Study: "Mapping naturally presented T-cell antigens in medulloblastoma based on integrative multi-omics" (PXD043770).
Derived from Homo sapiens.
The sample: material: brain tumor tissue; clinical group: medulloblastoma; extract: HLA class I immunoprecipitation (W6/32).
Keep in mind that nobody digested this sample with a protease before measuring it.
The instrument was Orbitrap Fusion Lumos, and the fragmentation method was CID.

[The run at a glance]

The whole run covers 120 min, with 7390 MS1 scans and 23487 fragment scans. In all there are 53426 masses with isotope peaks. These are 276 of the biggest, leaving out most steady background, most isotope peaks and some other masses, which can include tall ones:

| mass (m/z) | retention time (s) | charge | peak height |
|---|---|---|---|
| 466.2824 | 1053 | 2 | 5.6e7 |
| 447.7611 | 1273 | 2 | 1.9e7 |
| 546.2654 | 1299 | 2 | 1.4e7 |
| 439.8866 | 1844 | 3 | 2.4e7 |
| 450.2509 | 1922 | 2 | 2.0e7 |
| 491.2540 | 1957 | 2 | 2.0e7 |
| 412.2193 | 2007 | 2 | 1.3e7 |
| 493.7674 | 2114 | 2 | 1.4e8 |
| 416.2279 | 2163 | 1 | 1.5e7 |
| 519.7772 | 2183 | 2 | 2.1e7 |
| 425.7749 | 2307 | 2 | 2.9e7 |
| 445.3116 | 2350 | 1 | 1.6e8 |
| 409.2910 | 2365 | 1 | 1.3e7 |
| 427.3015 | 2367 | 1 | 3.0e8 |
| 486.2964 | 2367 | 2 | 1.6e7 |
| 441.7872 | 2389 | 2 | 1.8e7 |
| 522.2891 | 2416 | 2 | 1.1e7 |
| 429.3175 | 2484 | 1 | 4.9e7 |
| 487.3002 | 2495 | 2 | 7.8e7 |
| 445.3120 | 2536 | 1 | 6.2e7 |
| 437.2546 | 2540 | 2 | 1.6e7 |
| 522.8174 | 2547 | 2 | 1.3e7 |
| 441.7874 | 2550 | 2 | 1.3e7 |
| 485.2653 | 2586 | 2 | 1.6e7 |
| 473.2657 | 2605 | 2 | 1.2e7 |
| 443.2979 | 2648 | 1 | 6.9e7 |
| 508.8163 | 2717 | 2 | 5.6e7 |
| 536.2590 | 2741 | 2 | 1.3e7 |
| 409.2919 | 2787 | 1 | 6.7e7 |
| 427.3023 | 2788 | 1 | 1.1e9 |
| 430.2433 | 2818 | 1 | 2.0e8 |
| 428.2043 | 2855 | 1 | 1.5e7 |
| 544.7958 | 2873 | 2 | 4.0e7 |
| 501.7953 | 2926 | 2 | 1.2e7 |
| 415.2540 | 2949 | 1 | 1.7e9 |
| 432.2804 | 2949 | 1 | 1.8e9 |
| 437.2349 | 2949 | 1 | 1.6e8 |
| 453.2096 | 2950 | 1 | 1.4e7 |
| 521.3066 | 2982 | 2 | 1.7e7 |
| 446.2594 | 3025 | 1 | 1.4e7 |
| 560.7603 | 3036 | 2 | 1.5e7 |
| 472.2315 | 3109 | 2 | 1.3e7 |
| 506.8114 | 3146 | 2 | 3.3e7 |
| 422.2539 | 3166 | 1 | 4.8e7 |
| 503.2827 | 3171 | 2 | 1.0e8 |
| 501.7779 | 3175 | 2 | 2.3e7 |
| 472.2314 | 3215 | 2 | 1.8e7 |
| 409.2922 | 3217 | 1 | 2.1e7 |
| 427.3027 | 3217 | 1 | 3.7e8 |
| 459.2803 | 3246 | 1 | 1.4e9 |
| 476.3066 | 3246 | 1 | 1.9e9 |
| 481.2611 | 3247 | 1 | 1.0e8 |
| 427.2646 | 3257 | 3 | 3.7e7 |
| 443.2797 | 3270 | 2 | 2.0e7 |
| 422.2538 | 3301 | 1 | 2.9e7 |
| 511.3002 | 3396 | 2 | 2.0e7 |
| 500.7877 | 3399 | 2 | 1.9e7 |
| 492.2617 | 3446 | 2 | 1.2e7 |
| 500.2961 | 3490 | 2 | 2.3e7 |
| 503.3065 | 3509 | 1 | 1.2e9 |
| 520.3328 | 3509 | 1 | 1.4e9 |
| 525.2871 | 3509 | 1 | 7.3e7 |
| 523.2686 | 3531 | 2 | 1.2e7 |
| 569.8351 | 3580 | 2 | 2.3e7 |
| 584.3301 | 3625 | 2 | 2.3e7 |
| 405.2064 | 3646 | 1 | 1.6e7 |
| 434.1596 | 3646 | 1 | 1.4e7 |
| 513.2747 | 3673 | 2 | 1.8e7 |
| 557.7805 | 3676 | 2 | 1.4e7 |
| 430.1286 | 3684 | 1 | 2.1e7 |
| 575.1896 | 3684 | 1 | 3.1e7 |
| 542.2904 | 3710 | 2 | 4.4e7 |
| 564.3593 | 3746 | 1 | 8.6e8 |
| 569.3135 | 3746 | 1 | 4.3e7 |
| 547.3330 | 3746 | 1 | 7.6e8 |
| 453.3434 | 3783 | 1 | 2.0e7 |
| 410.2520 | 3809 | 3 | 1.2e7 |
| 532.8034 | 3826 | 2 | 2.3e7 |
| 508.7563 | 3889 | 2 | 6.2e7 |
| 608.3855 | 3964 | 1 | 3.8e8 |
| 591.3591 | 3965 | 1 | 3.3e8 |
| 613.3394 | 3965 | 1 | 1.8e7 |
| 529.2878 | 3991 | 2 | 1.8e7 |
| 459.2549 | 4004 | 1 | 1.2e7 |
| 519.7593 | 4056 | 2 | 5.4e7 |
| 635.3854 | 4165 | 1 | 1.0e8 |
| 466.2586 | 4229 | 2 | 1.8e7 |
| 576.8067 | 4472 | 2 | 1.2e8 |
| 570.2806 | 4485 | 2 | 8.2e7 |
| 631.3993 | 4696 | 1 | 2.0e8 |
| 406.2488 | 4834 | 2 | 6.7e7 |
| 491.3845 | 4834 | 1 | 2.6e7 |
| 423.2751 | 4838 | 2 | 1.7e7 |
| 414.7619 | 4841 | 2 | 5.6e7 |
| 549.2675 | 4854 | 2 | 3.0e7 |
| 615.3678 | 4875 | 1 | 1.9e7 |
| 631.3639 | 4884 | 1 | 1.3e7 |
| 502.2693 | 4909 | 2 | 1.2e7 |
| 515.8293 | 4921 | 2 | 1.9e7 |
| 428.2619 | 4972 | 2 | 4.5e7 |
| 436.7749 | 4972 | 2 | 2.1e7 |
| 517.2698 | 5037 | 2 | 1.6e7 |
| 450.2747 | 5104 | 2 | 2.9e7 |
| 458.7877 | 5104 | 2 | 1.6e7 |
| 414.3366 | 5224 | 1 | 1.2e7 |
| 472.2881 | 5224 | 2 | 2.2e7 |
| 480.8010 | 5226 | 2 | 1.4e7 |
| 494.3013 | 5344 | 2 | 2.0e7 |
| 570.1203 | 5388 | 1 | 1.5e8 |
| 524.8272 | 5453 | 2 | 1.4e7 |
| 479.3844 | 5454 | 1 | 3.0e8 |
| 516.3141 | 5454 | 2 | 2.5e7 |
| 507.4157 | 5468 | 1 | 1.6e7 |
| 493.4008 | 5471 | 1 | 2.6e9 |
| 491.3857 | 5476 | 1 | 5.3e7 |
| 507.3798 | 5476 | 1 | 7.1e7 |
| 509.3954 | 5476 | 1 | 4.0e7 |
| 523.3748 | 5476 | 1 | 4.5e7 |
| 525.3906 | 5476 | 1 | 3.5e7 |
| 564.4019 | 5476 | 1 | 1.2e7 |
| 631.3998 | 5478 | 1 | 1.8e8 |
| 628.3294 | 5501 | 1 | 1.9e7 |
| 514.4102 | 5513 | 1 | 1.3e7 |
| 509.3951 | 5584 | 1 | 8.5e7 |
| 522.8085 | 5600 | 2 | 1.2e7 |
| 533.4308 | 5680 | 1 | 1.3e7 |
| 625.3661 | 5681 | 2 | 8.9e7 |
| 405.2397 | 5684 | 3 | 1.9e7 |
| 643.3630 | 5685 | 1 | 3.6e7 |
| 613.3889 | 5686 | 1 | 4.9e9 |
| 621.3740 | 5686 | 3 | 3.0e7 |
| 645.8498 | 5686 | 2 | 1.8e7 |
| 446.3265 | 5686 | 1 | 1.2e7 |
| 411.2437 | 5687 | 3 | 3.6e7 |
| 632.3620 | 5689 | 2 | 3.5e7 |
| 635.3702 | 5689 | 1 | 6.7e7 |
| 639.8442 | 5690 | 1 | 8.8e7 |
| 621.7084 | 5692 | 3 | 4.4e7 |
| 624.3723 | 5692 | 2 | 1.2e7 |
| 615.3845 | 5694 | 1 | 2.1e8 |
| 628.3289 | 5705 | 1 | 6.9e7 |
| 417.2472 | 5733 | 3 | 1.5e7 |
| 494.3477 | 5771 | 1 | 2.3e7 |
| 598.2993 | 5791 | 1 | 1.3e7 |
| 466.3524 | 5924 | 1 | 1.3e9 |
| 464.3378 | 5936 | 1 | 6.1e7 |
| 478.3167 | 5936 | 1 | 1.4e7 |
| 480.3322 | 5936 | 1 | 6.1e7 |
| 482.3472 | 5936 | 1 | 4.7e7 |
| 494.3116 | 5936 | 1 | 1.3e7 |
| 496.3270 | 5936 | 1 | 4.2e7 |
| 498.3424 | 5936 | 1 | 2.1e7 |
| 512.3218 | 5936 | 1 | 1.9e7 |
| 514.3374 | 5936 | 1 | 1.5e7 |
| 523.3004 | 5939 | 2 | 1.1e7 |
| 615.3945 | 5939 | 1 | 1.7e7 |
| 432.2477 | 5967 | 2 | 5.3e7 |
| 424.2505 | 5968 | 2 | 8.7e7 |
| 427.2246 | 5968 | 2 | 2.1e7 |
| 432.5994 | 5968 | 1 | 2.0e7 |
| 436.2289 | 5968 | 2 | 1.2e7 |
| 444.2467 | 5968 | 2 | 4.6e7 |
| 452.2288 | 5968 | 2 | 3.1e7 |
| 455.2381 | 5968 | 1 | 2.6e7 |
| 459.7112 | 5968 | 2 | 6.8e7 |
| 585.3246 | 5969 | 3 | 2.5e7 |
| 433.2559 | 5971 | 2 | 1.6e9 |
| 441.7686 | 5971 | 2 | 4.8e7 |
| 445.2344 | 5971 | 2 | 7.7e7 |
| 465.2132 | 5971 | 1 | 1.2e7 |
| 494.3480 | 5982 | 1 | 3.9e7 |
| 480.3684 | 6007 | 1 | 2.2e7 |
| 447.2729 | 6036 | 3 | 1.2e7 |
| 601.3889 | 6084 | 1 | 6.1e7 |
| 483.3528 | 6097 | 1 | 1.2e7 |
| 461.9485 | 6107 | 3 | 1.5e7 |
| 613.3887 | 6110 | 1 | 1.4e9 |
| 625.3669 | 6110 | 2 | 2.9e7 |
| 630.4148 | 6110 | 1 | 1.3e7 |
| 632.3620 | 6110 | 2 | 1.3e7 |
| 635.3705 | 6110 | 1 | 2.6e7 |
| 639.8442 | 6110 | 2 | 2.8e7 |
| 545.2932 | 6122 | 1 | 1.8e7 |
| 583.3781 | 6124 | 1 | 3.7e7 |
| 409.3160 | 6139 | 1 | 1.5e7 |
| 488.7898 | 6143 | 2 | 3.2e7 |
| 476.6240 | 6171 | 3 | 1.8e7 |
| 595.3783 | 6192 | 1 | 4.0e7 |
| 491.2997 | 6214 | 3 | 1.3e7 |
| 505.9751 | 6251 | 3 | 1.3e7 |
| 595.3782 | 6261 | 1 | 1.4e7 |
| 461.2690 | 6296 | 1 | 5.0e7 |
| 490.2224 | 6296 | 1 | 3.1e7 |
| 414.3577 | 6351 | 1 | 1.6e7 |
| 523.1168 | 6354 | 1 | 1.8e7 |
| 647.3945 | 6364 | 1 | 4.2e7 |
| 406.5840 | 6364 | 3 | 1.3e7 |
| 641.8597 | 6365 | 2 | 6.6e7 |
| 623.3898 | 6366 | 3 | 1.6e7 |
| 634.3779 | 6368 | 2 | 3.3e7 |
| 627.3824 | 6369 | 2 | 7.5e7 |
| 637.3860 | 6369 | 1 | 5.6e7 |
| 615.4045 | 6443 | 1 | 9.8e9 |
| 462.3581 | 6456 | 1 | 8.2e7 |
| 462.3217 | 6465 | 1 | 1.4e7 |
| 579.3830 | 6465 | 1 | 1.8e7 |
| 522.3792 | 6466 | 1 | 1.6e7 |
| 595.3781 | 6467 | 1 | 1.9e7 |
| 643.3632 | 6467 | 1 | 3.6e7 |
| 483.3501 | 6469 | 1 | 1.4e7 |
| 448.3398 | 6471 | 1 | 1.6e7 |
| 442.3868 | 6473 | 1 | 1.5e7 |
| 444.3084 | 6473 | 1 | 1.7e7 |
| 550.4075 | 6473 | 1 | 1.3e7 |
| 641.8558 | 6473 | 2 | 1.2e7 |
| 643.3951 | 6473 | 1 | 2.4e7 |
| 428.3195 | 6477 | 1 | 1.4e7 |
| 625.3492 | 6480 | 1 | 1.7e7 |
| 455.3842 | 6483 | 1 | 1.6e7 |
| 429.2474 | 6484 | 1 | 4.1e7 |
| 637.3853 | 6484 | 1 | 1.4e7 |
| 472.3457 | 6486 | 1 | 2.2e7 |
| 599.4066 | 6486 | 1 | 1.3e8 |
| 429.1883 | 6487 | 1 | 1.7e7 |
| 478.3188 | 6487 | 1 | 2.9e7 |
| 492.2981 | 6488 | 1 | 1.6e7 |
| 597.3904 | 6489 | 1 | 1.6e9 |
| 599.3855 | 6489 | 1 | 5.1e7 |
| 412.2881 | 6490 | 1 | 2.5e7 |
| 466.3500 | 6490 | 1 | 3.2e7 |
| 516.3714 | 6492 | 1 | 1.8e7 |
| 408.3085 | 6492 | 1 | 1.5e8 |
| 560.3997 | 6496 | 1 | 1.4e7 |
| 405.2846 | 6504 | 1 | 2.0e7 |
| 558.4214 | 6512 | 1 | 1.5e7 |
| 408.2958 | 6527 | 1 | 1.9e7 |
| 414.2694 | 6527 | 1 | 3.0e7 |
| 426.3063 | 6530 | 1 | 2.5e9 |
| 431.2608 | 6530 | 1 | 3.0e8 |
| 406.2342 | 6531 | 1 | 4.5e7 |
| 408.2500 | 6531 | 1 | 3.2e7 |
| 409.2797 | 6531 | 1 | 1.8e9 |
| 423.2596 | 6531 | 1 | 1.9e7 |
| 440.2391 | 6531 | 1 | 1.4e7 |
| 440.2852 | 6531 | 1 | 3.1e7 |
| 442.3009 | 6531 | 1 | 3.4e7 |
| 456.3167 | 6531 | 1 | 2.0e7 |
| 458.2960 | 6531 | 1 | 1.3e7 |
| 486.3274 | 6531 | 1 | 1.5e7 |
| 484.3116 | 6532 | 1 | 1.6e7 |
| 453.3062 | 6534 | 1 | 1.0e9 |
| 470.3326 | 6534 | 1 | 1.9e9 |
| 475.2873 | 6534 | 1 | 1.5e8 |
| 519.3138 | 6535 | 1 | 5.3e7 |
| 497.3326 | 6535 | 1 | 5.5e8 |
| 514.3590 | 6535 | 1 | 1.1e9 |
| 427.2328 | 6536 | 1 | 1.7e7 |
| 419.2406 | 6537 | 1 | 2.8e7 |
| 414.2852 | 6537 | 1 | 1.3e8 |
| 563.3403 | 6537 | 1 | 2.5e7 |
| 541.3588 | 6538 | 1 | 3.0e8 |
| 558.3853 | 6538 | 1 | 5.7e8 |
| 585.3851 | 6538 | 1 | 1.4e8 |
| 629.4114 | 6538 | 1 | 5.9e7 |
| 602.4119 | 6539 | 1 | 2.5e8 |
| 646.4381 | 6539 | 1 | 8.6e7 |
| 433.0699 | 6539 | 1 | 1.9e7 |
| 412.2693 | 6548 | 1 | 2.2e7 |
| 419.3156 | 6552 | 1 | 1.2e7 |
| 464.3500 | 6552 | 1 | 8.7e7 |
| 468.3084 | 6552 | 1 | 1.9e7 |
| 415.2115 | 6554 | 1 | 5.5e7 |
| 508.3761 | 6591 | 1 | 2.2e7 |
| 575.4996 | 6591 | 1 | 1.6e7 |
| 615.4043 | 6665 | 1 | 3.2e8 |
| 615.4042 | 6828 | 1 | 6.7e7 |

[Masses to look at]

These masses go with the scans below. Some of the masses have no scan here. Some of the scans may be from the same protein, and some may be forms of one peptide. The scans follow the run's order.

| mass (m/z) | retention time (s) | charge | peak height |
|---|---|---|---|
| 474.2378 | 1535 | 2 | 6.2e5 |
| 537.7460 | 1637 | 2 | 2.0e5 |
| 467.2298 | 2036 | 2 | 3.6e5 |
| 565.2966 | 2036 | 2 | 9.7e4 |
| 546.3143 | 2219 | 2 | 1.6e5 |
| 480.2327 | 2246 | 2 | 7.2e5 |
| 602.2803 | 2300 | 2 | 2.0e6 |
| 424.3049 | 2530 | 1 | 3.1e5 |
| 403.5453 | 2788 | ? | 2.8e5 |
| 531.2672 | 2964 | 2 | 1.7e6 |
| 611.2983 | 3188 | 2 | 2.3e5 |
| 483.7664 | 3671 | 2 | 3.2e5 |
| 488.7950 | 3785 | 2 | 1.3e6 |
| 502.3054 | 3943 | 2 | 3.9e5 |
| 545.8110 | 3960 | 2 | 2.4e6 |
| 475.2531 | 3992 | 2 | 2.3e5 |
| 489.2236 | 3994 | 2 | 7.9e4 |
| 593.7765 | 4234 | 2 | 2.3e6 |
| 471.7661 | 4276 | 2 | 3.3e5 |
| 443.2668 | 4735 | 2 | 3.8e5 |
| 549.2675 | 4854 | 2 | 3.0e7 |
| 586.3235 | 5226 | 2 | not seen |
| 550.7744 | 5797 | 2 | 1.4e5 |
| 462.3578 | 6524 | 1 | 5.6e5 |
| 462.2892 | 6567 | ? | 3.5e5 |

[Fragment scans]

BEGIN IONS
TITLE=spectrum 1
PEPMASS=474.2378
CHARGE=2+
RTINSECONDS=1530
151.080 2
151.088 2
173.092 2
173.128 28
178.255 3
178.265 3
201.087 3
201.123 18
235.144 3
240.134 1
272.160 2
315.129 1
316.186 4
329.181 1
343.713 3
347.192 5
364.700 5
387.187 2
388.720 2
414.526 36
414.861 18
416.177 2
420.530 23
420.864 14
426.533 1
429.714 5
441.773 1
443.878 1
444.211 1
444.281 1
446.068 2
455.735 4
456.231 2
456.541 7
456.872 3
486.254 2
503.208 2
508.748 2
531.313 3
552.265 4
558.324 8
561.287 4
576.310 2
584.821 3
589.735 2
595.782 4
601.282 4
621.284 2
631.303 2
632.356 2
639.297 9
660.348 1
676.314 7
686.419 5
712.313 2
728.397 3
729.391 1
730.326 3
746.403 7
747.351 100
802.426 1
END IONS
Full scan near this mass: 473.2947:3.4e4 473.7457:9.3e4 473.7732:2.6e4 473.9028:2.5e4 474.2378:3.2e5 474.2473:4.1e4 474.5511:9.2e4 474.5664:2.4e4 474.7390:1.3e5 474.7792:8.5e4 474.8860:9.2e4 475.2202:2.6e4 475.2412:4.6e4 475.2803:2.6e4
Peak identities: 347.192 -> y3 +EKA, 561.287 -> y5 +VD, 676.314 -> y6 +D, 747.351 -> y7 +A, 201.123 -> b2 +TV, 272.160 -> b3 +A, 387.187 -> b4 +D, 486.254 -> b5 +V, 601.282 -> b6 +D, 730.326 -> b7 +E, 429.714 -> b8^2 +K, 329.181 -> y3-H2O, 444.211 -> y4-H2O, 712.313 -> b7-H2O, 173.128 -> a2
Proposed sequence: TVADVDEKA
Confidence: near certain
Source protein: Krueppel-like factor 10 (KLF10, Q13118)

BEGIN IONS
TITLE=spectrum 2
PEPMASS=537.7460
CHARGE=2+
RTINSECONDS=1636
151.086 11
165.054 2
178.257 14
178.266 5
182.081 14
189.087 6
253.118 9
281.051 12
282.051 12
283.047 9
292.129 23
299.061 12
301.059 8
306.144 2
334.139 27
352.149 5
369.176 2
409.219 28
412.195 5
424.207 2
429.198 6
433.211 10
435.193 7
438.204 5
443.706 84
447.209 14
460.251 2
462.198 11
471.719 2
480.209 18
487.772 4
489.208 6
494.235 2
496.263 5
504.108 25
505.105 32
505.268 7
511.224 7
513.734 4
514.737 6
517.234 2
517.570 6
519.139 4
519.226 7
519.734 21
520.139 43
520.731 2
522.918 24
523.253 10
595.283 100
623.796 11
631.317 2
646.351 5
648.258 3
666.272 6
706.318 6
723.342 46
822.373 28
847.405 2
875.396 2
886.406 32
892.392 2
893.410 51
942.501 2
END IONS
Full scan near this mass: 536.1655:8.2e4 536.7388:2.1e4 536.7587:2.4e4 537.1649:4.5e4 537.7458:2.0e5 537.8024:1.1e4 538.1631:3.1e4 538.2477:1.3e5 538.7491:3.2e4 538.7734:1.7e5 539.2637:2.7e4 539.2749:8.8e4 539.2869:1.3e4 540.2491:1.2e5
Peak identities: 182.081 -> y1 +Y, 253.118 -> y2 +A, 409.219 -> y3 +R, 595.283 -> y5 +GE, 723.342 -> y6 +Q, 886.406 -> y7 +Y, 443.706 -> y7^2, 494.235 -> y8^2 +T, 189.087 -> b2 +ST, 352.149 -> b3 +Y, 480.209 -> b4 +Q, 666.272 -> b6 +GE, 822.373 -> b7 +R, 893.410 -> b8 +A, 447.209 -> b8^2, 706.318 -> y6-NH3, 435.193 -> y7-NH3^2, 334.139 -> b3-H2O, 462.198 -> b4-H2O, 648.258 -> b6-H2O, 875.396 -> b8-H2O, 438.204 -> b8-H2O^2, 292.129 -> int YQ
Proposed sequence: STYQGERAY
Confidence: near certain
Source protein: Regulator of nonsense transcripts 1 (UPF1, Q92900)

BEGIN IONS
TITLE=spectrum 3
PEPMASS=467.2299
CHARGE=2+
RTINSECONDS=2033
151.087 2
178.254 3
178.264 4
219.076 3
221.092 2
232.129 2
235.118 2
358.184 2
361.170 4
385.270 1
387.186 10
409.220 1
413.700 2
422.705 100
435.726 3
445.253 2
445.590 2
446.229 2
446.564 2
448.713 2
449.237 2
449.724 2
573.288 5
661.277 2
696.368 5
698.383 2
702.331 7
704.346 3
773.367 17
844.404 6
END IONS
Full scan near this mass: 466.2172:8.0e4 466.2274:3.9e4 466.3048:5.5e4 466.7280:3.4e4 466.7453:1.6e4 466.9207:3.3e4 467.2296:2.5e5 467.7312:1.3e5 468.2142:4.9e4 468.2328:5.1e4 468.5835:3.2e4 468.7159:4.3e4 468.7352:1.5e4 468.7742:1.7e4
Peak identities: 232.129 -> y3 +AAA, 361.170 -> y4 +E, 387.186 -> b3 +[Acetyl]-SEK, 573.288 -> b5 +SV, 702.331 -> b6 +E, 773.367 -> b7 +A, 844.404 -> b8 +A, 422.705 -> b8^2, 413.700 -> b8-H2O^2
Proposed sequence: [Acetyl]-SEKSVEAAA
Confidence: very likely
Source protein: Parathymosin (PTMS, P20962)

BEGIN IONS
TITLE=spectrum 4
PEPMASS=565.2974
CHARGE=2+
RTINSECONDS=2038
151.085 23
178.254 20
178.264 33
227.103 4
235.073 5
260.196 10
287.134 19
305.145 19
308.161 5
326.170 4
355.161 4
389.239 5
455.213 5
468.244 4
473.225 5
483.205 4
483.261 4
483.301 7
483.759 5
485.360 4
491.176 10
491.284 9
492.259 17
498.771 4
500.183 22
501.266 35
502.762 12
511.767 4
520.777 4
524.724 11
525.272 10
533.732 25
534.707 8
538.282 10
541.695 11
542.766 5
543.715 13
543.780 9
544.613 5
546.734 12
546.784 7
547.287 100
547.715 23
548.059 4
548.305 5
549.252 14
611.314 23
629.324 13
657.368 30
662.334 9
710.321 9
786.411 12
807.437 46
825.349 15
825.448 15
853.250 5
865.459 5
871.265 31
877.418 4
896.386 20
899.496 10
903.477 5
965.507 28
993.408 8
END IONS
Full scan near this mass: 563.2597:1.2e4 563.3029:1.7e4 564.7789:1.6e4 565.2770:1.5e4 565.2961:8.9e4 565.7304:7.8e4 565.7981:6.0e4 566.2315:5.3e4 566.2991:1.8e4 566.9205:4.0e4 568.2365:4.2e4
Peak identities: 305.145 -> y4, 501.266 -> y6 +PV, 657.368 -> y7 +R, 786.411 -> y8 +E, 899.496 -> y9 +I, 473.225 -> b4, 629.324 -> b5 +R, 825.448 -> b7 +PV, 492.259 -> b9^2 +GT, 520.777 -> b10^2 +G, 287.134 -> y4-H2O, 483.261 -> y6-H2O, 326.170 -> b3-H2O, 455.213 -> b4-H2O, 611.314 -> b5-H2O, 807.437 -> b7-H2O, 965.507 -> b9-H2O, 511.767 -> b10-H2O^2
Proposed sequence: ETIERPVGTGA
Confidence: near certain
Source protein: Brother of CDO (BOC, Q9BWV1)

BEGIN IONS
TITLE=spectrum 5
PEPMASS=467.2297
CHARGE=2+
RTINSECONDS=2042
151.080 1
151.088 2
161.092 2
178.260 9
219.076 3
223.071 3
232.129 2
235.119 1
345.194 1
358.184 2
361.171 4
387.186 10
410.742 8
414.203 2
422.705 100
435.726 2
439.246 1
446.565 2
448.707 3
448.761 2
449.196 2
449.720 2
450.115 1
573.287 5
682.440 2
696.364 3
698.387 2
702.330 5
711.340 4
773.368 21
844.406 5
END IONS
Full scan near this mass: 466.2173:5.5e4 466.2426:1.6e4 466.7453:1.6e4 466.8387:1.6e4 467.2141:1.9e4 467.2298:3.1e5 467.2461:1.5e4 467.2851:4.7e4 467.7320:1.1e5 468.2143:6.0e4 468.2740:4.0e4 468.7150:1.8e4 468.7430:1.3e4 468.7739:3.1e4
The same precursor as scan 3 and at about the same time. The peaks in common include that scan's b3, b5, b6, b7, b8, b8^2, y3 and y4.
Peak identities: 161.092 -> y2 +AA, 232.129 -> y3 +A, 361.171 -> y4 +E, 387.186 -> b3 +[Acetyl]-SEK, 573.287 -> b5 +SV, 702.330 -> b6 +E, 773.368 -> b7 +A, 844.406 -> b8 +A, 422.705 -> b8^2
Proposed sequence: [Acetyl]-SEKSVEAAA
Confidence: very likely
Source protein: Parathymosin (PTMS, P20962)

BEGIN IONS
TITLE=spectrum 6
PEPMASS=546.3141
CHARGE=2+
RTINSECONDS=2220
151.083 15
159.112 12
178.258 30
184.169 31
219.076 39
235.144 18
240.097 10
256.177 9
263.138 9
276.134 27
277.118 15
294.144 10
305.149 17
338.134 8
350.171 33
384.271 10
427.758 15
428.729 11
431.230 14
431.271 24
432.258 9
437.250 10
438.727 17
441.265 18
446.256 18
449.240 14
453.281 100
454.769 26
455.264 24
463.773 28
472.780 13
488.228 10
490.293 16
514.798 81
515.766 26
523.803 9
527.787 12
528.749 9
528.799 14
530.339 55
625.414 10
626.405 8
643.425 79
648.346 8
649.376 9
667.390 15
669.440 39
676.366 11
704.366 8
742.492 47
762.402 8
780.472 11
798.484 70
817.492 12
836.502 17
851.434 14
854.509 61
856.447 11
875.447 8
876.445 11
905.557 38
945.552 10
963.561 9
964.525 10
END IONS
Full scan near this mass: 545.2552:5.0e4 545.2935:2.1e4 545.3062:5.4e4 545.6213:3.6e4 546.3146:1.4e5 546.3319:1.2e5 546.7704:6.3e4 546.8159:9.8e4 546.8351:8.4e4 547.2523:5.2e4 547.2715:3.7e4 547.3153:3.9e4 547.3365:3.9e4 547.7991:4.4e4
Peak identities: 294.144 -> y2 +QF, 256.177 -> b2 +RV, 384.271 -> b3 +K, 669.440 -> b6 +ATI, 798.484 -> b7 +E, 463.773 -> b8^2 +Q, 276.134 -> y2-H2O, 277.118 -> y2-NH3, 780.472 -> b7-H2O, 454.769 -> b8-H2O^2, 455.264 -> b8-NH3^2
Proposed sequence: RVKATIEQF
Confidence: near certain
Source protein: BAG family molecular chaperone regulator 1 (BAG1, Q99933)
Probably co-isolated: SVYVLVRQK [z=2] - 350.171 -> b3, 431.271 -> y3, 449.240 -> b4, 530.339 -> y4, 643.425 -> y5, 742.492 -> y6, 817.492 -> b7, 905.557 -> y7, 945.552 -> b8

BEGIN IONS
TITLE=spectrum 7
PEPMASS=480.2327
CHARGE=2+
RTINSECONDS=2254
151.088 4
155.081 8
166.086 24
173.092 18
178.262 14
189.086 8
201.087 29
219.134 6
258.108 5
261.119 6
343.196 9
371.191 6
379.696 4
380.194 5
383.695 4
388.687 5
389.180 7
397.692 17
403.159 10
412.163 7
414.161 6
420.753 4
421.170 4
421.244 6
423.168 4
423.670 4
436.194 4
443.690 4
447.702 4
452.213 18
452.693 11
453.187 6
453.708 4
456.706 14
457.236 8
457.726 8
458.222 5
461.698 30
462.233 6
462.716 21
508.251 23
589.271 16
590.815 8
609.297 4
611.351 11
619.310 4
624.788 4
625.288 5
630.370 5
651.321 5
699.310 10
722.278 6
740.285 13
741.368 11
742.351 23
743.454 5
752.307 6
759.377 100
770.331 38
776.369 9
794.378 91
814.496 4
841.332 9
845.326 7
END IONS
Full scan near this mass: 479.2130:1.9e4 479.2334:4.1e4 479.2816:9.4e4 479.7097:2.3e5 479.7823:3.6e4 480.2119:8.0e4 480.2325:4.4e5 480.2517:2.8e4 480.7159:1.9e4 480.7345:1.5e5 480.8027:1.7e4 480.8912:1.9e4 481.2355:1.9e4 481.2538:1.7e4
Peak identities: 166.086 -> y1 +F, 452.213 -> y4 +TGQ, 589.271 -> y5 +H, 759.377 -> y7 +GI, 380.194 -> y7^2, 201.087 -> b2 +AE, 258.108 -> b3 +G, 371.191 -> b4 +I, 508.251 -> b5 +H, 609.297 -> b6 +T, 794.378 -> b8 +GQ, 397.692 -> b8^2, 741.368 -> y7-H2O, 742.351 -> y7-NH3, 776.369 -> b8-H2O, 388.687 -> b8-H2O^2, 389.180 -> b8-NH3^2, 173.092 -> a2, 343.196 -> a4
Proposed sequence: AEGIHTGQF
Confidence: near certain
Source protein: Large ribosomal subunit protein uL2 (RPL8, P62917)

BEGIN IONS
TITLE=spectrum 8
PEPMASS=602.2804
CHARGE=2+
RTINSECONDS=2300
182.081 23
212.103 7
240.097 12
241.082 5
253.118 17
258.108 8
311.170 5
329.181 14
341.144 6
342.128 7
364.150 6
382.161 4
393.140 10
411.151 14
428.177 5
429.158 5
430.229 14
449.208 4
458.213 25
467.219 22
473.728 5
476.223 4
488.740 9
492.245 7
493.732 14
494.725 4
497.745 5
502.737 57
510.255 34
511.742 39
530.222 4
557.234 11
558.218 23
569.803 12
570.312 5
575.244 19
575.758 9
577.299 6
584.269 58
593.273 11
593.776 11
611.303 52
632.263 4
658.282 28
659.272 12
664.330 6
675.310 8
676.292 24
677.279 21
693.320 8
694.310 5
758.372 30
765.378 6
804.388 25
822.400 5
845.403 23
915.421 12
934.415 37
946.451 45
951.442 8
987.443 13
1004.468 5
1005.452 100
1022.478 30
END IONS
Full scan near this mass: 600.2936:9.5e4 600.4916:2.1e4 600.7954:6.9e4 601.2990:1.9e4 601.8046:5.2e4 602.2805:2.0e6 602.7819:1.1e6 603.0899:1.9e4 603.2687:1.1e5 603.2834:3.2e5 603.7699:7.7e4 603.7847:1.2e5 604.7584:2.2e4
Peak identities: 182.081 -> y1 +Y, 253.118 -> y2 +A, 382.161 -> y3 +E, 510.255 -> y4 +K, 611.303 -> y5 +T, 758.372 -> y6 +F, 845.403 -> y7 +S, 946.451 -> y8 +T, 473.728 -> y8^2, 258.108 -> b2 +QE, 694.310 -> b6, 822.400 -> b7 +K, 951.442 -> b8 +E, 476.223 -> b8^2, 1022.478 -> b9 +A, 511.742 -> b9^2, 364.150 -> y3-H2O, 492.245 -> y4-H2O, 240.097 -> b2-H2O, 241.082 -> b2-NH3, 341.144 -> b3-H2O, 342.128 -> b3-NH3, 428.177 -> b4-H2O, 429.158 -> b4-NH3, 575.244 -> b5-H2O, 676.292 -> b6-H2O, 677.279 -> b6-NH3, 804.388 -> b7-H2O, 934.415 -> b8-NH3, 467.219 -> b8-H2O^2, 1004.468 -> b9-H2O, 1005.452 -> b9-NH3, 502.737 -> b9-H2O^2, 593.273 -> p-H2O^2, 311.170 -> int KEA-H2O, 329.181 -> int KEA, 430.229 -> int TKEA, 593.776 -> p-H2O^2 13C
Proposed sequence: QETSFTKEAY
Confidence: near certain
Source protein: Translationally-controlled tumor protein (TPT1, P13693) (or a close relative)

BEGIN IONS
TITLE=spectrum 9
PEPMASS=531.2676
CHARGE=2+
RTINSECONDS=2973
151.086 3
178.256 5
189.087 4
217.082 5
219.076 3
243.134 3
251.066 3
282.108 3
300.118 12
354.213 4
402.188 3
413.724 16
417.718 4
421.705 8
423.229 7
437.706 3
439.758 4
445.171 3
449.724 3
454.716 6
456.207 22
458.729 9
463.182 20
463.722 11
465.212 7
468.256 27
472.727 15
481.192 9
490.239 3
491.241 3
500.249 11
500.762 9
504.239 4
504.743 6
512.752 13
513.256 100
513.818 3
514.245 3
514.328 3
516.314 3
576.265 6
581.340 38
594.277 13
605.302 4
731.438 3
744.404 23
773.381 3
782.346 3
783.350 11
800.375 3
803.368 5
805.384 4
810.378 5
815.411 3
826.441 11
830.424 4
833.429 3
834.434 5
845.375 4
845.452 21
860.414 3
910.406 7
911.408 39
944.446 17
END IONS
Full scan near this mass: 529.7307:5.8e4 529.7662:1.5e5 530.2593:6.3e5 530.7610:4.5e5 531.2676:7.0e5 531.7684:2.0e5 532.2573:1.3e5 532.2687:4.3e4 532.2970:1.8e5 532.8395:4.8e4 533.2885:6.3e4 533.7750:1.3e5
Peak identities: 354.213 -> y3 +HVV, 468.256 -> y4 +N, 581.340 -> y5 +I, 744.404 -> y6 +Y, 845.452 -> y7 +T, 423.229 -> y7^2, 217.082 -> b2 +DT, 481.192 -> b4 +TY, 594.277 -> b5 +I, 845.375 -> b7 +NH, 944.446 -> b8 +V, 472.727 -> b8^2, 300.118 -> b3-H2O, 463.182 -> b4-H2O, 576.265 -> b5-H2O, 463.722 -> b8-H2O^2, 189.087 -> a2
Proposed sequence: DTTYINHVV
Confidence: near certain
Source protein: Cathepsin Z (CTSZ, Q9UBR2)

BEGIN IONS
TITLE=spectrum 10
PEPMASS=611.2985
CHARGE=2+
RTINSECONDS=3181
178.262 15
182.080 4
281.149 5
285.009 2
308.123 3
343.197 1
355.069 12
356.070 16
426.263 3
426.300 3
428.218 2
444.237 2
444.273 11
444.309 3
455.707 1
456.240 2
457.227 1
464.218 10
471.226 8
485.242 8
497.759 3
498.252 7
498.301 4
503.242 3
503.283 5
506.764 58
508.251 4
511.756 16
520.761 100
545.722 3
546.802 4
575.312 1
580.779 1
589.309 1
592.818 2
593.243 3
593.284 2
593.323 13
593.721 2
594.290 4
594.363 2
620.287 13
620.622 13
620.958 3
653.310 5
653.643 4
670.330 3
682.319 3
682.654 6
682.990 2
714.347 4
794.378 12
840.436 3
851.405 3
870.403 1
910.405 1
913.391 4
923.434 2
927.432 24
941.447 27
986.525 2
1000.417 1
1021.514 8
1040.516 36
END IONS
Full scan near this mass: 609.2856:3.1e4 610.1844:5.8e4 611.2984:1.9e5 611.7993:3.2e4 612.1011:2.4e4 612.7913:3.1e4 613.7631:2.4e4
Relative to scan 7, this peptide measures about 262.13 Da heavier. Recurring here: that scan's b5 and b8. Moved by the same mass: that scan's y1 to 428.218 (y3 here), y4 to 714.347 (y6 here), y5 to 851.405 (y7 here), y7 to 1021.514 (y9 here).
Peak identities: 182.080 -> y1 +Y, 281.149 -> y2 +V, 428.218 -> y3 +F, 714.347 -> y6 +TGQ, 851.405 -> y7 +H, 1021.514 -> y9 +GI, 508.251 -> b5, 794.378 -> b8 +TGQ, 941.447 -> b9 +F, 471.226 -> b9^2, 1040.516 -> b10 +V, 520.761 -> b10^2, 923.434 -> b9-H2O, 511.756 -> b10-H2O^2
Proposed sequence: AEGIHTGQFVY
Confidence: near certain
Source protein: Large ribosomal subunit protein uL2 (RPL8, P62917)

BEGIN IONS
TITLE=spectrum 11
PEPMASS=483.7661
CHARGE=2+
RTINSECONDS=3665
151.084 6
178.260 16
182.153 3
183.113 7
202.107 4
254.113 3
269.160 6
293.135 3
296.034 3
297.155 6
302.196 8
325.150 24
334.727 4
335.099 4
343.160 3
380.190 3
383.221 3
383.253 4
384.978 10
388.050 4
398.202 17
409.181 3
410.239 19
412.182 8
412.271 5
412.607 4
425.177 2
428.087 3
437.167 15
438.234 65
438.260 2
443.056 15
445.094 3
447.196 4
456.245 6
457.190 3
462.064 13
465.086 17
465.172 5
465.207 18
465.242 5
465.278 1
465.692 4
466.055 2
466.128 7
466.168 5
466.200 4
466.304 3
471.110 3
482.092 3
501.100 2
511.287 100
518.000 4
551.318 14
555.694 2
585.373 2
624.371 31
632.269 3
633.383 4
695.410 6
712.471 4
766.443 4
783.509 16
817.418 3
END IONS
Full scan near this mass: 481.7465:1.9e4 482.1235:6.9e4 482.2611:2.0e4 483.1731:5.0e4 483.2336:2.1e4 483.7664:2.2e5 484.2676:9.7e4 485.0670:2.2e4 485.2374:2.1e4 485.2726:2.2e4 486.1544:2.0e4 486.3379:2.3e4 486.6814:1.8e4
Peak identities: 269.160 -> y2 +HL, 398.202 -> y3 +E, 511.287 -> y4 +L, 624.371 -> y5 +I, 695.410 -> y6 +A, 766.443 -> y7 +A, 343.160 -> b4, 456.245 -> b5 +I, 380.190 -> y3-H2O, 410.239 -> y8-H2O^2, 254.113 -> b3-H2O, 325.150 -> b4-H2O, 438.234 -> b5-H2O, 551.318 -> b6-H2O, 817.418 -> b8-H2O
Proposed sequence: EAAAILEHL
Confidence: near certain
Source protein: Required for drug-induced death protein 1 (C1orf115, Q9H7X2)

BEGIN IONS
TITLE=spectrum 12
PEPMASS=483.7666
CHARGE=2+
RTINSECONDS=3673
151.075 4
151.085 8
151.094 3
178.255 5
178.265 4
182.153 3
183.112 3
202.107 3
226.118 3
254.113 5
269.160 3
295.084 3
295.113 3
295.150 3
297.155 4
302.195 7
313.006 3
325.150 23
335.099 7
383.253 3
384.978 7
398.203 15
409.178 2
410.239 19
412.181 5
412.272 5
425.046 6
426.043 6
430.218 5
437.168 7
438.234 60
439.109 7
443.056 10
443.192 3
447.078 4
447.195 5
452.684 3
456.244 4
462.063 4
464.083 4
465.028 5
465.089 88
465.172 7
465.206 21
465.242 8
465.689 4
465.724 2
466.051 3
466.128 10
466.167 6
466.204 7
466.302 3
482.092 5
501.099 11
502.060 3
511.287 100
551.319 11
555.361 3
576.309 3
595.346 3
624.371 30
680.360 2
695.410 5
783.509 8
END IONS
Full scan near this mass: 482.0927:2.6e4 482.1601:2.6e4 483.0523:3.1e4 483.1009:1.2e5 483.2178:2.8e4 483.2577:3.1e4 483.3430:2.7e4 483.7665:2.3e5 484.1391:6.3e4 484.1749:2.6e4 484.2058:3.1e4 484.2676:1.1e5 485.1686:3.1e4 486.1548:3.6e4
The same precursor as scan 11 and at about the same time. The peaks in common include scan 11's b5, y2, y3, y4, y5 and y6.
Peak identities: 269.160 -> y2 +HL, 398.203 -> y3 +E, 511.287 -> y4 +L, 624.371 -> y5 +I, 695.410 -> y6 +A, 456.244 -> b5, 410.239 -> y8-H2O^2, 254.113 -> b3-H2O, 325.150 -> b4-H2O, 438.234 -> b5-H2O, 551.319 -> b6-H2O, 680.360 -> b7-H2O
Proposed sequence: EAAAILEHL
Confidence: near certain
Source protein: Required for drug-induced death protein 1 (C1orf115, Q9H7X2)

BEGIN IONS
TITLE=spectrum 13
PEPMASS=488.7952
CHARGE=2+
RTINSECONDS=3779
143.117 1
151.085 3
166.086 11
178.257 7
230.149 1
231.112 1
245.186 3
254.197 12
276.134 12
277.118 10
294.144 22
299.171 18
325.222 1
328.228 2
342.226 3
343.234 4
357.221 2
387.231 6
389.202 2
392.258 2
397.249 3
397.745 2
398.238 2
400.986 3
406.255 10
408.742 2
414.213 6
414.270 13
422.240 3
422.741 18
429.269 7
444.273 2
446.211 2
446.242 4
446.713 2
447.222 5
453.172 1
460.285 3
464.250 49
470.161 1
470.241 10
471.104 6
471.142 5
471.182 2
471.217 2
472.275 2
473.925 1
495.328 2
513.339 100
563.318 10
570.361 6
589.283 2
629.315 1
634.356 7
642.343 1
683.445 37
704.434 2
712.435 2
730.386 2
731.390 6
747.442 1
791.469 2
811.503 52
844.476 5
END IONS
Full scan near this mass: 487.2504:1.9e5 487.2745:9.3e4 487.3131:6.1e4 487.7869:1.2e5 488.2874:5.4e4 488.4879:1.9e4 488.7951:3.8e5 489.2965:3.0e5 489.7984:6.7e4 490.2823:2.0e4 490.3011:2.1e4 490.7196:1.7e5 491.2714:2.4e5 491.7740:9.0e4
Peak identities: 166.086 -> y1 +F, 294.144 -> y2 +Q, 464.250 -> y4 +GI, 563.318 -> y5 +V, 634.356 -> y6 +A, 747.442 -> y7 +L, 230.149 -> b2 +KT, 343.234 -> b3 +L, 414.270 -> b4 +A, 513.339 -> b5 +V, 570.361 -> b6 +G, 683.445 -> b7 +I, 342.226 -> b7^2, 811.503 -> b8 +Q, 406.255 -> b8^2, 276.134 -> y2-H2O, 277.118 -> y2-NH3, 446.242 -> y4-H2O, 447.222 -> y4-NH3, 325.222 -> b3-H2O, 495.328 -> b5-H2O, 397.745 -> b8-NH3^2, 299.171 -> int GIQ, 398.238 -> int VGIQ
Proposed sequence: KTLAVGIQF
Confidence: near certain
Source protein: Solute carrier organic anion transporter family member 2B1 (SLCO2B1, O94956)

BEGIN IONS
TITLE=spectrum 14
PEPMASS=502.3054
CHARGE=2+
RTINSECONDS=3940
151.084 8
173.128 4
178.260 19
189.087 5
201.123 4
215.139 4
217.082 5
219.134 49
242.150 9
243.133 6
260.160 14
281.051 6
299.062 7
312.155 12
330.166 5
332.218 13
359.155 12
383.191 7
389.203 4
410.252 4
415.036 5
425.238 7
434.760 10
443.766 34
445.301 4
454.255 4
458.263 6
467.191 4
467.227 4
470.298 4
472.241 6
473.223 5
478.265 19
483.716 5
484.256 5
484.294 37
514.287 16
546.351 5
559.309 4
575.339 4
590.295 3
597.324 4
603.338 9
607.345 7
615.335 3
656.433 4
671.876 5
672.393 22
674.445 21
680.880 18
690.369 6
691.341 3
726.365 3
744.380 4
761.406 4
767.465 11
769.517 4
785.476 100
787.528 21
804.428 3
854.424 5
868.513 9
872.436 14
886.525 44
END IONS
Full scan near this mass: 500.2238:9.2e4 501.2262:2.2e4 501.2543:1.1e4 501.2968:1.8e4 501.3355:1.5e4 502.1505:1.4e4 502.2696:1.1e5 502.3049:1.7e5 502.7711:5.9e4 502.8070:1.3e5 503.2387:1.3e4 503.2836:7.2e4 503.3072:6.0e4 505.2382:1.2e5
Peak identities: 219.134 -> y2 +TV, 332.218 -> y3 +I, 445.301 -> y4 +L, 546.351 -> y5 +T, 674.445 -> y6 +K, 787.528 -> y7 +I, 217.082 -> b2 +DT, 330.166 -> b3 +I, 458.263 -> b4 +K, 559.309 -> b5 +T, 672.393 -> b6 +L, 785.476 -> b7 +I, 886.525 -> b8 +T, 443.766 -> b8^2, 201.123 -> y2-H2O, 656.433 -> y6-H2O, 769.517 -> y7-H2O, 312.155 -> b3-H2O, 767.465 -> b7-H2O, 868.513 -> b8-H2O, 434.760 -> b8-H2O^2, 189.087 -> a2, 215.139 -> int TI
Proposed sequence: DTIKTLITV
Confidence: near certain
Source protein: Brefeldin A-inhibited guanine nucleotide-exchange protein 1 (ARFGEF1, Q9Y6D6) (or a close relative)
Probably co-isolated: EIASITEQL [z=2] - 243.133 -> b2, 260.160 -> y2, 389.203 -> y3, 514.287 -> b5, 603.338 -> y5, 615.335 -> b6, 690.369 -> y6, 744.380 -> b7, 761.406 -> y7, 872.436 -> b8

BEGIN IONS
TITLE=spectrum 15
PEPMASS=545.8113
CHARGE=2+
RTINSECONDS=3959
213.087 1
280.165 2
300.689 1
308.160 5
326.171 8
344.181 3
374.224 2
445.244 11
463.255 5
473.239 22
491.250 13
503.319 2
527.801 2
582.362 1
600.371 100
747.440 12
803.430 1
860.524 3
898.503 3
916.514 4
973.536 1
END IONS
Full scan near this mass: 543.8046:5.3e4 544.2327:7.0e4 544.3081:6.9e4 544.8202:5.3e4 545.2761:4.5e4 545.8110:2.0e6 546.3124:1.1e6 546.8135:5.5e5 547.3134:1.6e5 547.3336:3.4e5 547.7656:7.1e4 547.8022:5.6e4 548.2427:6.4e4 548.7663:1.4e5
Peak identities: 503.319 -> y5, 600.371 -> y6 +P, 300.689 -> y6^2, 747.440 -> y7 +F, 374.224 -> y7^2, 860.524 -> y8 +L, 344.181 -> b3 +ETL, 491.250 -> b4 +F, 803.430 -> b7 +PSK, 916.514 -> b8 +I, 973.536 -> b9 +G, 582.362 -> y6-H2O, 213.087 -> b2-H2O, 326.171 -> b3-H2O, 473.239 -> b4-H2O, 898.503 -> b8-H2O, 463.255 -> a4, 445.244 -> int LFPS
Proposed sequence: ETLFPSKIGV
Confidence: near certain
Source protein: MOB kinase activator 1A (MOB1A, Q9H8S9) (or a close relative)

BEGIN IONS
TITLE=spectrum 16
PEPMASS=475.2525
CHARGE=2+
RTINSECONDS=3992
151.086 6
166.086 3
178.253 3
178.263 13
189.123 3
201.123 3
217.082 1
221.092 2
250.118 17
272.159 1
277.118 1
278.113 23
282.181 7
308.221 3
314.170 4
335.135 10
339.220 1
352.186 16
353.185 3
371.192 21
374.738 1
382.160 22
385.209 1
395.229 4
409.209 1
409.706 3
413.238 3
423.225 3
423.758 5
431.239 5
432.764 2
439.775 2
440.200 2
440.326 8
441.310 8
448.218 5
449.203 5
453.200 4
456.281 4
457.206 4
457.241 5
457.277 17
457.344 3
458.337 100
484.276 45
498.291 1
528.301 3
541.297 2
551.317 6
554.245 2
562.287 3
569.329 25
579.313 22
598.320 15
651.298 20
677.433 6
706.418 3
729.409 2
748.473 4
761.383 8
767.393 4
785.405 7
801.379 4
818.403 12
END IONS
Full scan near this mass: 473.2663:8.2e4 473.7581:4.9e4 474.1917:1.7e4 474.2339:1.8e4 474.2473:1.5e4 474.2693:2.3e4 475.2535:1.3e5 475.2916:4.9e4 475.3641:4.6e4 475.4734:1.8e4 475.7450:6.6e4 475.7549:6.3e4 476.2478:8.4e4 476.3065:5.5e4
Peak identities: 189.123 -> y2 +GL, 352.186 -> y3 +Y, 579.313 -> y5 +LN, 371.192 -> b4, 484.276 -> b5 +L, 598.320 -> b6 +N, 761.383 -> b7 +Y, 818.403 -> b8 +G, 448.218 -> y4-H2O, 449.203 -> y4-NH3, 562.287 -> y5-NH3, 353.185 -> b4-H2O, 801.379 -> b8-NH3, 456.281 -> a5, 314.170 -> int AEL, 335.135 -> int NYG, 413.238 -> int VAEL
Proposed sequence: AVAELNYGL
Confidence: near certain
Source protein: Transcriptional regulator QRICH1 (QRICH1, Q2TAL8)

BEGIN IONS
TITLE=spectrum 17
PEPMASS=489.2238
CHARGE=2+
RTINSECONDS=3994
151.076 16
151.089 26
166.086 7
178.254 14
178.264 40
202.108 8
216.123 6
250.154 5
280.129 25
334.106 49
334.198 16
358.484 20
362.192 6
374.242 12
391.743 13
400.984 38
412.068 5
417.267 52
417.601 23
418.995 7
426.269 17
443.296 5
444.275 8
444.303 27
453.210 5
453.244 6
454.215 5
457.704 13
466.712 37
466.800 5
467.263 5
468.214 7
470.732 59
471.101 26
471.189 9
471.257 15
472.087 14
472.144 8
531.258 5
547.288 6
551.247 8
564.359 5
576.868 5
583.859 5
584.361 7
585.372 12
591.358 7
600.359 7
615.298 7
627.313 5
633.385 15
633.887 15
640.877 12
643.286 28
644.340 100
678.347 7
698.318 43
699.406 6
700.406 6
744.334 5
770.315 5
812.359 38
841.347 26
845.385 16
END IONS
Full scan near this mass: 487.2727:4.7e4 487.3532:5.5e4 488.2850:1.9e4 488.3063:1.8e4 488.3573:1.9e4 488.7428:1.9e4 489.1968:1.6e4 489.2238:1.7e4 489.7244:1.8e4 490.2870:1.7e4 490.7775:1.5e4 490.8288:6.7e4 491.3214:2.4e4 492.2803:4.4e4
Peak identities: 166.086 -> y1 +F, 280.129 -> y2 +N, 547.288 -> y5 +PGL, 644.340 -> y6 +P, 334.106 -> b3 +GEM[Oxidation], 698.318 -> b7, 812.359 -> b8 +N, 627.313 -> y6-NH3, 471.189 -> int EM[Oxidation]PP
Proposed sequence: GEM[Oxidation]PPGLNF
Confidence: near certain
Source protein: Peroxisomal biogenesis factor 19 (PEX19, P40855)

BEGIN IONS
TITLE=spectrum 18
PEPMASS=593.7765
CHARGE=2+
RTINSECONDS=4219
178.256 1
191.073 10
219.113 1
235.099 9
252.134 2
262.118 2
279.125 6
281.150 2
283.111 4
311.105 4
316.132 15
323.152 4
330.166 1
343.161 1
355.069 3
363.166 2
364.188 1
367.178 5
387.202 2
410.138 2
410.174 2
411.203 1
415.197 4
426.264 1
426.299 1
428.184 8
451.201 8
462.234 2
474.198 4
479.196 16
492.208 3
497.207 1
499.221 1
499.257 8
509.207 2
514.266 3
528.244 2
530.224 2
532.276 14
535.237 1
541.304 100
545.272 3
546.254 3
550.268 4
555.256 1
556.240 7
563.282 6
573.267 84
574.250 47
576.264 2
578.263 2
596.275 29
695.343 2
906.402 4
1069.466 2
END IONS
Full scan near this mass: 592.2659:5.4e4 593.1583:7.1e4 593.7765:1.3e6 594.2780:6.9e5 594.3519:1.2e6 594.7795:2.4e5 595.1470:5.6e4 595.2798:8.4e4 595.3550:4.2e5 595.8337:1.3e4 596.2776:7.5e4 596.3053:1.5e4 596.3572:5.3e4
Peak identities: 281.150 -> y2 +YV, 428.184 -> y3 +M[Oxidation], 499.221 -> y4 +A, 596.275 -> y5 +P, 695.343 -> y6 +V, 492.208 -> b4, 906.402 -> b8, 1069.466 -> b9 +Y, 364.188 -> y3-CH4SO, 410.174 -> y3-H2O, 532.276 -> y5-CH4SO, 474.198 -> b4-H2O, 573.267 -> b5-H2O, 574.250 -> b5-NH3, 262.118 -> int FN, 283.111 -> int M[Oxidation]Y-CO, 311.105 -> int M[Oxidation]Y, 316.132 -> int PAM[Oxidation], 363.166 -> int TFN, 415.197 -> int VPAM[Oxidation], 462.234 -> int TFNV, 479.196 -> int PAM[Oxidation]Y
Proposed sequence: ETFNVPAM[Oxidation]YV
Confidence: near certain
Source protein: Actin, alpha skeletal muscle (ACTA1, P68133) (or a close relative)

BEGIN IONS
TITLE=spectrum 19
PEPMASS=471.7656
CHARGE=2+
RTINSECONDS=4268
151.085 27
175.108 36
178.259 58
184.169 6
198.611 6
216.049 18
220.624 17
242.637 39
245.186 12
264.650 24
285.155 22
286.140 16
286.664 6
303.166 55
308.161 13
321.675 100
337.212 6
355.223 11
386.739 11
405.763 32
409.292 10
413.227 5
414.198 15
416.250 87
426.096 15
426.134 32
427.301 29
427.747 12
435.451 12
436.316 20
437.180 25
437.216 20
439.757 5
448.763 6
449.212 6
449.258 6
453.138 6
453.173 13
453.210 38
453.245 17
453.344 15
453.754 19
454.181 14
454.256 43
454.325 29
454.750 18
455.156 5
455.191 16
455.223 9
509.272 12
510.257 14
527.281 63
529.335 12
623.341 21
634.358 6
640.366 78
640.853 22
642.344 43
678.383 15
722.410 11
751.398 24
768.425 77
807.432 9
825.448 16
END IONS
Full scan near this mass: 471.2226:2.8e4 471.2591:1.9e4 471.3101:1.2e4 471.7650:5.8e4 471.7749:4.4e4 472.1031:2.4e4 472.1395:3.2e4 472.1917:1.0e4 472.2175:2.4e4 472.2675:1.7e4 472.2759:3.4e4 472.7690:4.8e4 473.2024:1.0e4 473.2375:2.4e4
Peak identities: 175.108 -> y2 +GV, 303.166 -> y3 +Q, 416.250 -> y4 +L, 529.335 -> y5 +L, 414.198 -> b4, 527.281 -> b5 +L, 640.366 -> b6 +L, 768.425 -> b7 +Q, 825.448 -> b8 +G, 285.155 -> y3-H2O, 286.140 -> y3-NH3, 509.272 -> b5-H2O, 510.257 -> b5-NH3, 623.341 -> b6-NH3, 751.398 -> b7-NH3, 807.432 -> b8-H2O
Proposed sequence: EVANLLQGV
Confidence: near certain
Source protein: Vacuolar protein sorting-associated protein 53 homolog (VPS53, Q5VIR6)

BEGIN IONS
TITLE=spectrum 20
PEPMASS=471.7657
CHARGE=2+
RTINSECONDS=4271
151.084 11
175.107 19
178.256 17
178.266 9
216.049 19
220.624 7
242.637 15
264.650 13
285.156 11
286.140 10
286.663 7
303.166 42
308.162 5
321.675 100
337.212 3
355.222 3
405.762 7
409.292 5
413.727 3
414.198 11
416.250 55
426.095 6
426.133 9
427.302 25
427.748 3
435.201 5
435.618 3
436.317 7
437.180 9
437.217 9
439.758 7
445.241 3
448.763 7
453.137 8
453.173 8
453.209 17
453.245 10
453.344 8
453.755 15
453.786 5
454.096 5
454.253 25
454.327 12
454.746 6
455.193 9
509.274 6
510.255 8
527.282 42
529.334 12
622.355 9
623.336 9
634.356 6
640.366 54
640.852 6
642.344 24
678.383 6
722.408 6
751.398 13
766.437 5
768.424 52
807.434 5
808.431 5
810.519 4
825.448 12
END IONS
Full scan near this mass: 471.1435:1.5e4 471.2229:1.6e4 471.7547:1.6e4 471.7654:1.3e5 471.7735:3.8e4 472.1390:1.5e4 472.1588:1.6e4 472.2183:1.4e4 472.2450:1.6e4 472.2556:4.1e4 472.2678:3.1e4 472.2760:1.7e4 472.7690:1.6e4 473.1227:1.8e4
Same precursor as scan 19 and at about the same time. The peaks in common include that scan's b5, b6, b7, b8, y2, y3, y4 and y5.
Peak identities: 175.107 -> y2 +GV, 303.166 -> y3 +Q, 416.250 -> y4 +L, 529.334 -> y5 +L, 414.198 -> b4, 527.282 -> b5 +L, 640.366 -> b6 +L, 768.424 -> b7 +Q, 825.448 -> b8 +G, 285.156 -> y3-H2O, 286.140 -> y3-NH3, 509.274 -> b5-H2O, 510.255 -> b5-NH3, 622.355 -> b6-H2O, 623.336 -> b6-NH3, 751.398 -> b7-NH3, 807.434 -> b8-H2O
Proposed sequence: EVANLLQGV
Confidence: near certain
Source protein: Vacuolar protein sorting-associated protein 53 homolog (VPS53, Q5VIR6)

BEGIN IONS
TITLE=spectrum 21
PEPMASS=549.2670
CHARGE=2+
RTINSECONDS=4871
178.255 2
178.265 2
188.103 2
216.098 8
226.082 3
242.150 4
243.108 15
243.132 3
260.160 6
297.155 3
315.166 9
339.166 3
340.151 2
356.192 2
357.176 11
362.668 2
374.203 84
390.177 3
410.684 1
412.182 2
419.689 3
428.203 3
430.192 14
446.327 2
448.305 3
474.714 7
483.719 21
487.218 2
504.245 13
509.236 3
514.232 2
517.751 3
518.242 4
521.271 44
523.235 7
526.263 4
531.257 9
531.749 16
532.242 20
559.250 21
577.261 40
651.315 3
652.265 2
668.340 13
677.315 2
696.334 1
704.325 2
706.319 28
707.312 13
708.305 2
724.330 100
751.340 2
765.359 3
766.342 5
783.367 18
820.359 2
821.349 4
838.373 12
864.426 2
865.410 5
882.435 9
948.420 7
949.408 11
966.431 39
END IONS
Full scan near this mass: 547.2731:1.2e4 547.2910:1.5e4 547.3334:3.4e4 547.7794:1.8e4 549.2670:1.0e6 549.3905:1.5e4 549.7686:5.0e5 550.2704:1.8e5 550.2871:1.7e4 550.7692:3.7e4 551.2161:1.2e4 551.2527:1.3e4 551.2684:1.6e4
Peak identities: 260.160 -> y2 +QI, 374.203 -> y3 +N, 521.271 -> y4 +F, 668.340 -> y5 +F, 783.367 -> y6 +D, 882.435 -> y7 +V, 216.098 -> b2 +NT, 315.166 -> b3 +V, 430.192 -> b4 +D, 577.261 -> b5 +F, 724.330 -> b6 +F, 838.373 -> b7 +N, 966.431 -> b8 +Q, 242.150 -> y2-H2O, 243.132 -> y2-NH3, 356.192 -> y3-H2O, 357.176 -> y3-NH3, 504.245 -> y4-NH3, 651.315 -> y5-NH3, 765.359 -> y6-H2O, 766.342 -> y6-NH3, 864.426 -> y7-H2O, 865.410 -> y7-NH3, 297.155 -> b3-H2O, 412.182 -> b4-H2O, 559.250 -> b5-H2O, 706.319 -> b6-H2O, 820.359 -> b7-H2O, 821.349 -> b7-NH3, 948.420 -> b8-H2O, 949.408 -> b8-NH3, 188.103 -> a2, 696.334 -> a6, 243.108 -> int NQ, 390.177 -> int FNQ, 509.236 -> int VDFF
Proposed sequence: NTVDFFNQI
Confidence: near certain
Source protein: MOB kinase activator 1A (MOB1A, Q9H8S9) (or a close relative)

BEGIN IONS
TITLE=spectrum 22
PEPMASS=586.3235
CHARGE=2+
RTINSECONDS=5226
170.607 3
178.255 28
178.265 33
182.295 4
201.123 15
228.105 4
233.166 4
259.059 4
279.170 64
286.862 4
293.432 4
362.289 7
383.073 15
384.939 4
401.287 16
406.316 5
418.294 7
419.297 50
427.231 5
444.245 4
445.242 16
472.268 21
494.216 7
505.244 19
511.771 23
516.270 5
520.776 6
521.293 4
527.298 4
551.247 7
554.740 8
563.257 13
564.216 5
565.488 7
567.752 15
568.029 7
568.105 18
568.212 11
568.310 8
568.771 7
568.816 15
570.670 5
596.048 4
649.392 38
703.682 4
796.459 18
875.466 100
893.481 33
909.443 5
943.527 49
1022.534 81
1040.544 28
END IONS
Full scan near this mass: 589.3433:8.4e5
Peak identities: 279.170 -> y2 +FL, 521.293 -> y4 +EI, 649.392 -> y5 +K, 796.459 -> y6 +F, 943.527 -> y7 +F, 472.268 -> y7^2, 893.481 -> b7, 1040.544 -> b8 +F, 520.776 -> b8^2, 505.244 -> b4-H2O, 875.466 -> b7-H2O, 1022.534 -> b8-H2O, 511.771 -> b8-H2O^2, 201.123 -> a2
Proposed sequence: EVFFKEIFL
Confidence: near certain
Source protein: Brefeldin A-inhibited guanine nucleotide-exchange protein 1 (ARFGEF1, Q9Y6D6) (or a close relative)

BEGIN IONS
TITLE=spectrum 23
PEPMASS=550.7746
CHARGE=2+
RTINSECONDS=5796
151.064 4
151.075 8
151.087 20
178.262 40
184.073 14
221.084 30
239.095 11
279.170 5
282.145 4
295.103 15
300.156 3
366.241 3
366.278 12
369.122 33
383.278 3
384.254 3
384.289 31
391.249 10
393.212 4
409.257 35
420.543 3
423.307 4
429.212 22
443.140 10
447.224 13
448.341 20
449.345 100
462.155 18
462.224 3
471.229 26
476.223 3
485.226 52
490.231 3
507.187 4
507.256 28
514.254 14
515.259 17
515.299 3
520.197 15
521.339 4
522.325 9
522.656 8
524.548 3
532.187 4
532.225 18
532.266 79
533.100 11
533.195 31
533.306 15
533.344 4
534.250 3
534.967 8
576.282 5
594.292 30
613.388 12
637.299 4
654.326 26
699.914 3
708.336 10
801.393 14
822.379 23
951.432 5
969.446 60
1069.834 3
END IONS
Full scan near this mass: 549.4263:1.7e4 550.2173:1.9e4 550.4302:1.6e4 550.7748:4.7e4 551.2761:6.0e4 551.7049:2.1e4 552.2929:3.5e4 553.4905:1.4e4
Peak identities: 279.170 -> y2 +FL, 393.212 -> y3 +N, 507.256 -> y4 +N, 654.326 -> y5 +F, 801.393 -> y6 +F, 300.156 -> b3 +EVA, 447.224 -> b4 +F, 594.292 -> b5 +F, 708.336 -> b6 +N, 822.379 -> b7 +N, 969.446 -> b8 +F, 490.231 -> y4-NH3, 637.299 -> y5-NH3, 282.145 -> b3-H2O, 429.212 -> b4-H2O, 576.282 -> b5-H2O, 951.432 -> b8-H2O
Proposed sequence: EVAFFNNFL
Confidence: near certain
Source protein: Serrate RNA effector molecule homolog (SRRT, Q9BXP5)

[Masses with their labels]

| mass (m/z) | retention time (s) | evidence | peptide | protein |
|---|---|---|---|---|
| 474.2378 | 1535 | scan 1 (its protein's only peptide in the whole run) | TVADVDEKA | KLF10 (rests on one peptide) |
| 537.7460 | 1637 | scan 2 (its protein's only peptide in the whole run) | STYQGERAY | UPF1 (rests on one peptide) |
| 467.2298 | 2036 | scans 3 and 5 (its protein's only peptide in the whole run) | [Acetyl]-SEKSVEAAA | PTMS (rests on one peptide) |
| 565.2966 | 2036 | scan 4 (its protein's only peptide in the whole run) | ETIERPVGTGA | BOC (rests on one peptide) |
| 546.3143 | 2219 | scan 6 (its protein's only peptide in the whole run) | RVKATIEQF | BAG1 (rests on one peptide) |
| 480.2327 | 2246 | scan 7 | AEGIHTGQF | RPL8 |
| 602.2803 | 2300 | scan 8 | QETSFTKEAY | TPT1 (or a close relative) |
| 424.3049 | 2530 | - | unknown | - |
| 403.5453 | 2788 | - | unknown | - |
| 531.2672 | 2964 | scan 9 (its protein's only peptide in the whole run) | DTTYINHVV | CTSZ (rests on one peptide) |
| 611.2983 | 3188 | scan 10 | AEGIHTGQFVY | RPL8 |
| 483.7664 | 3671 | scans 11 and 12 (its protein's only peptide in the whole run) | EAAAILEHL | C1orf115 (rests on one peptide) |
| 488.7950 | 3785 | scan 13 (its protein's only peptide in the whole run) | KTLAVGIQF | SLCO2B1 (rests on one peptide) |
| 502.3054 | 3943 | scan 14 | DTIKTLITV | ARFGEF1 (or a close relative) |
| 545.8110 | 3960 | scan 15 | ETLFPSKIGV | MOB1A (or a close relative) |
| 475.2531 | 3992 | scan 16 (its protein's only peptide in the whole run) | AVAELNYGL | QRICH1 (rests on one peptide) |
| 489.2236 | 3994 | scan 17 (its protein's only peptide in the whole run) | GEM[Oxidation]PPGLNF | PEX19 (rests on one peptide) |
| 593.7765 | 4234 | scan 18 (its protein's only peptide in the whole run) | ETFNVPAM[Oxidation]YV | ACTA1 (or a close relative) (rests on one peptide) |
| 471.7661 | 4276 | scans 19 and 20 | EVANLLQGV | VPS53 |
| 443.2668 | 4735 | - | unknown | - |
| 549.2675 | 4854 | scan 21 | NTVDFFNQI | MOB1A (or a close relative) |
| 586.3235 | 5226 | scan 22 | EVFFKEIFL | ARFGEF1 (or a close relative) |
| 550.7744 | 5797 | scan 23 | EVAFFNNFL | SRRT |
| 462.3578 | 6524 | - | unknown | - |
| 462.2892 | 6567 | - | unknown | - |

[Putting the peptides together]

- Scans 7 and 10: 2 peptides of Large ribosomal subunit protein uL2 (RPL8, P62917). These scans cover residues 79-89 of its 257 residues.
- Scans 14 and 22: 2 peptides of Brefeldin A-inhibited guanine nucleotide-exchange protein 1 (ARFGEF1, Q9Y6D6). These scans cover residues 524-532 and 1024-1032 of its 1849 residues. Each could also come from a close relative.
- Scans 15 and 21: 2 peptides of MOB kinase activator 1A (MOB1A, Q9H8S9). These scans cover residues 60-68 and 129-138 of its 216 residues. Each could also come from a close relative.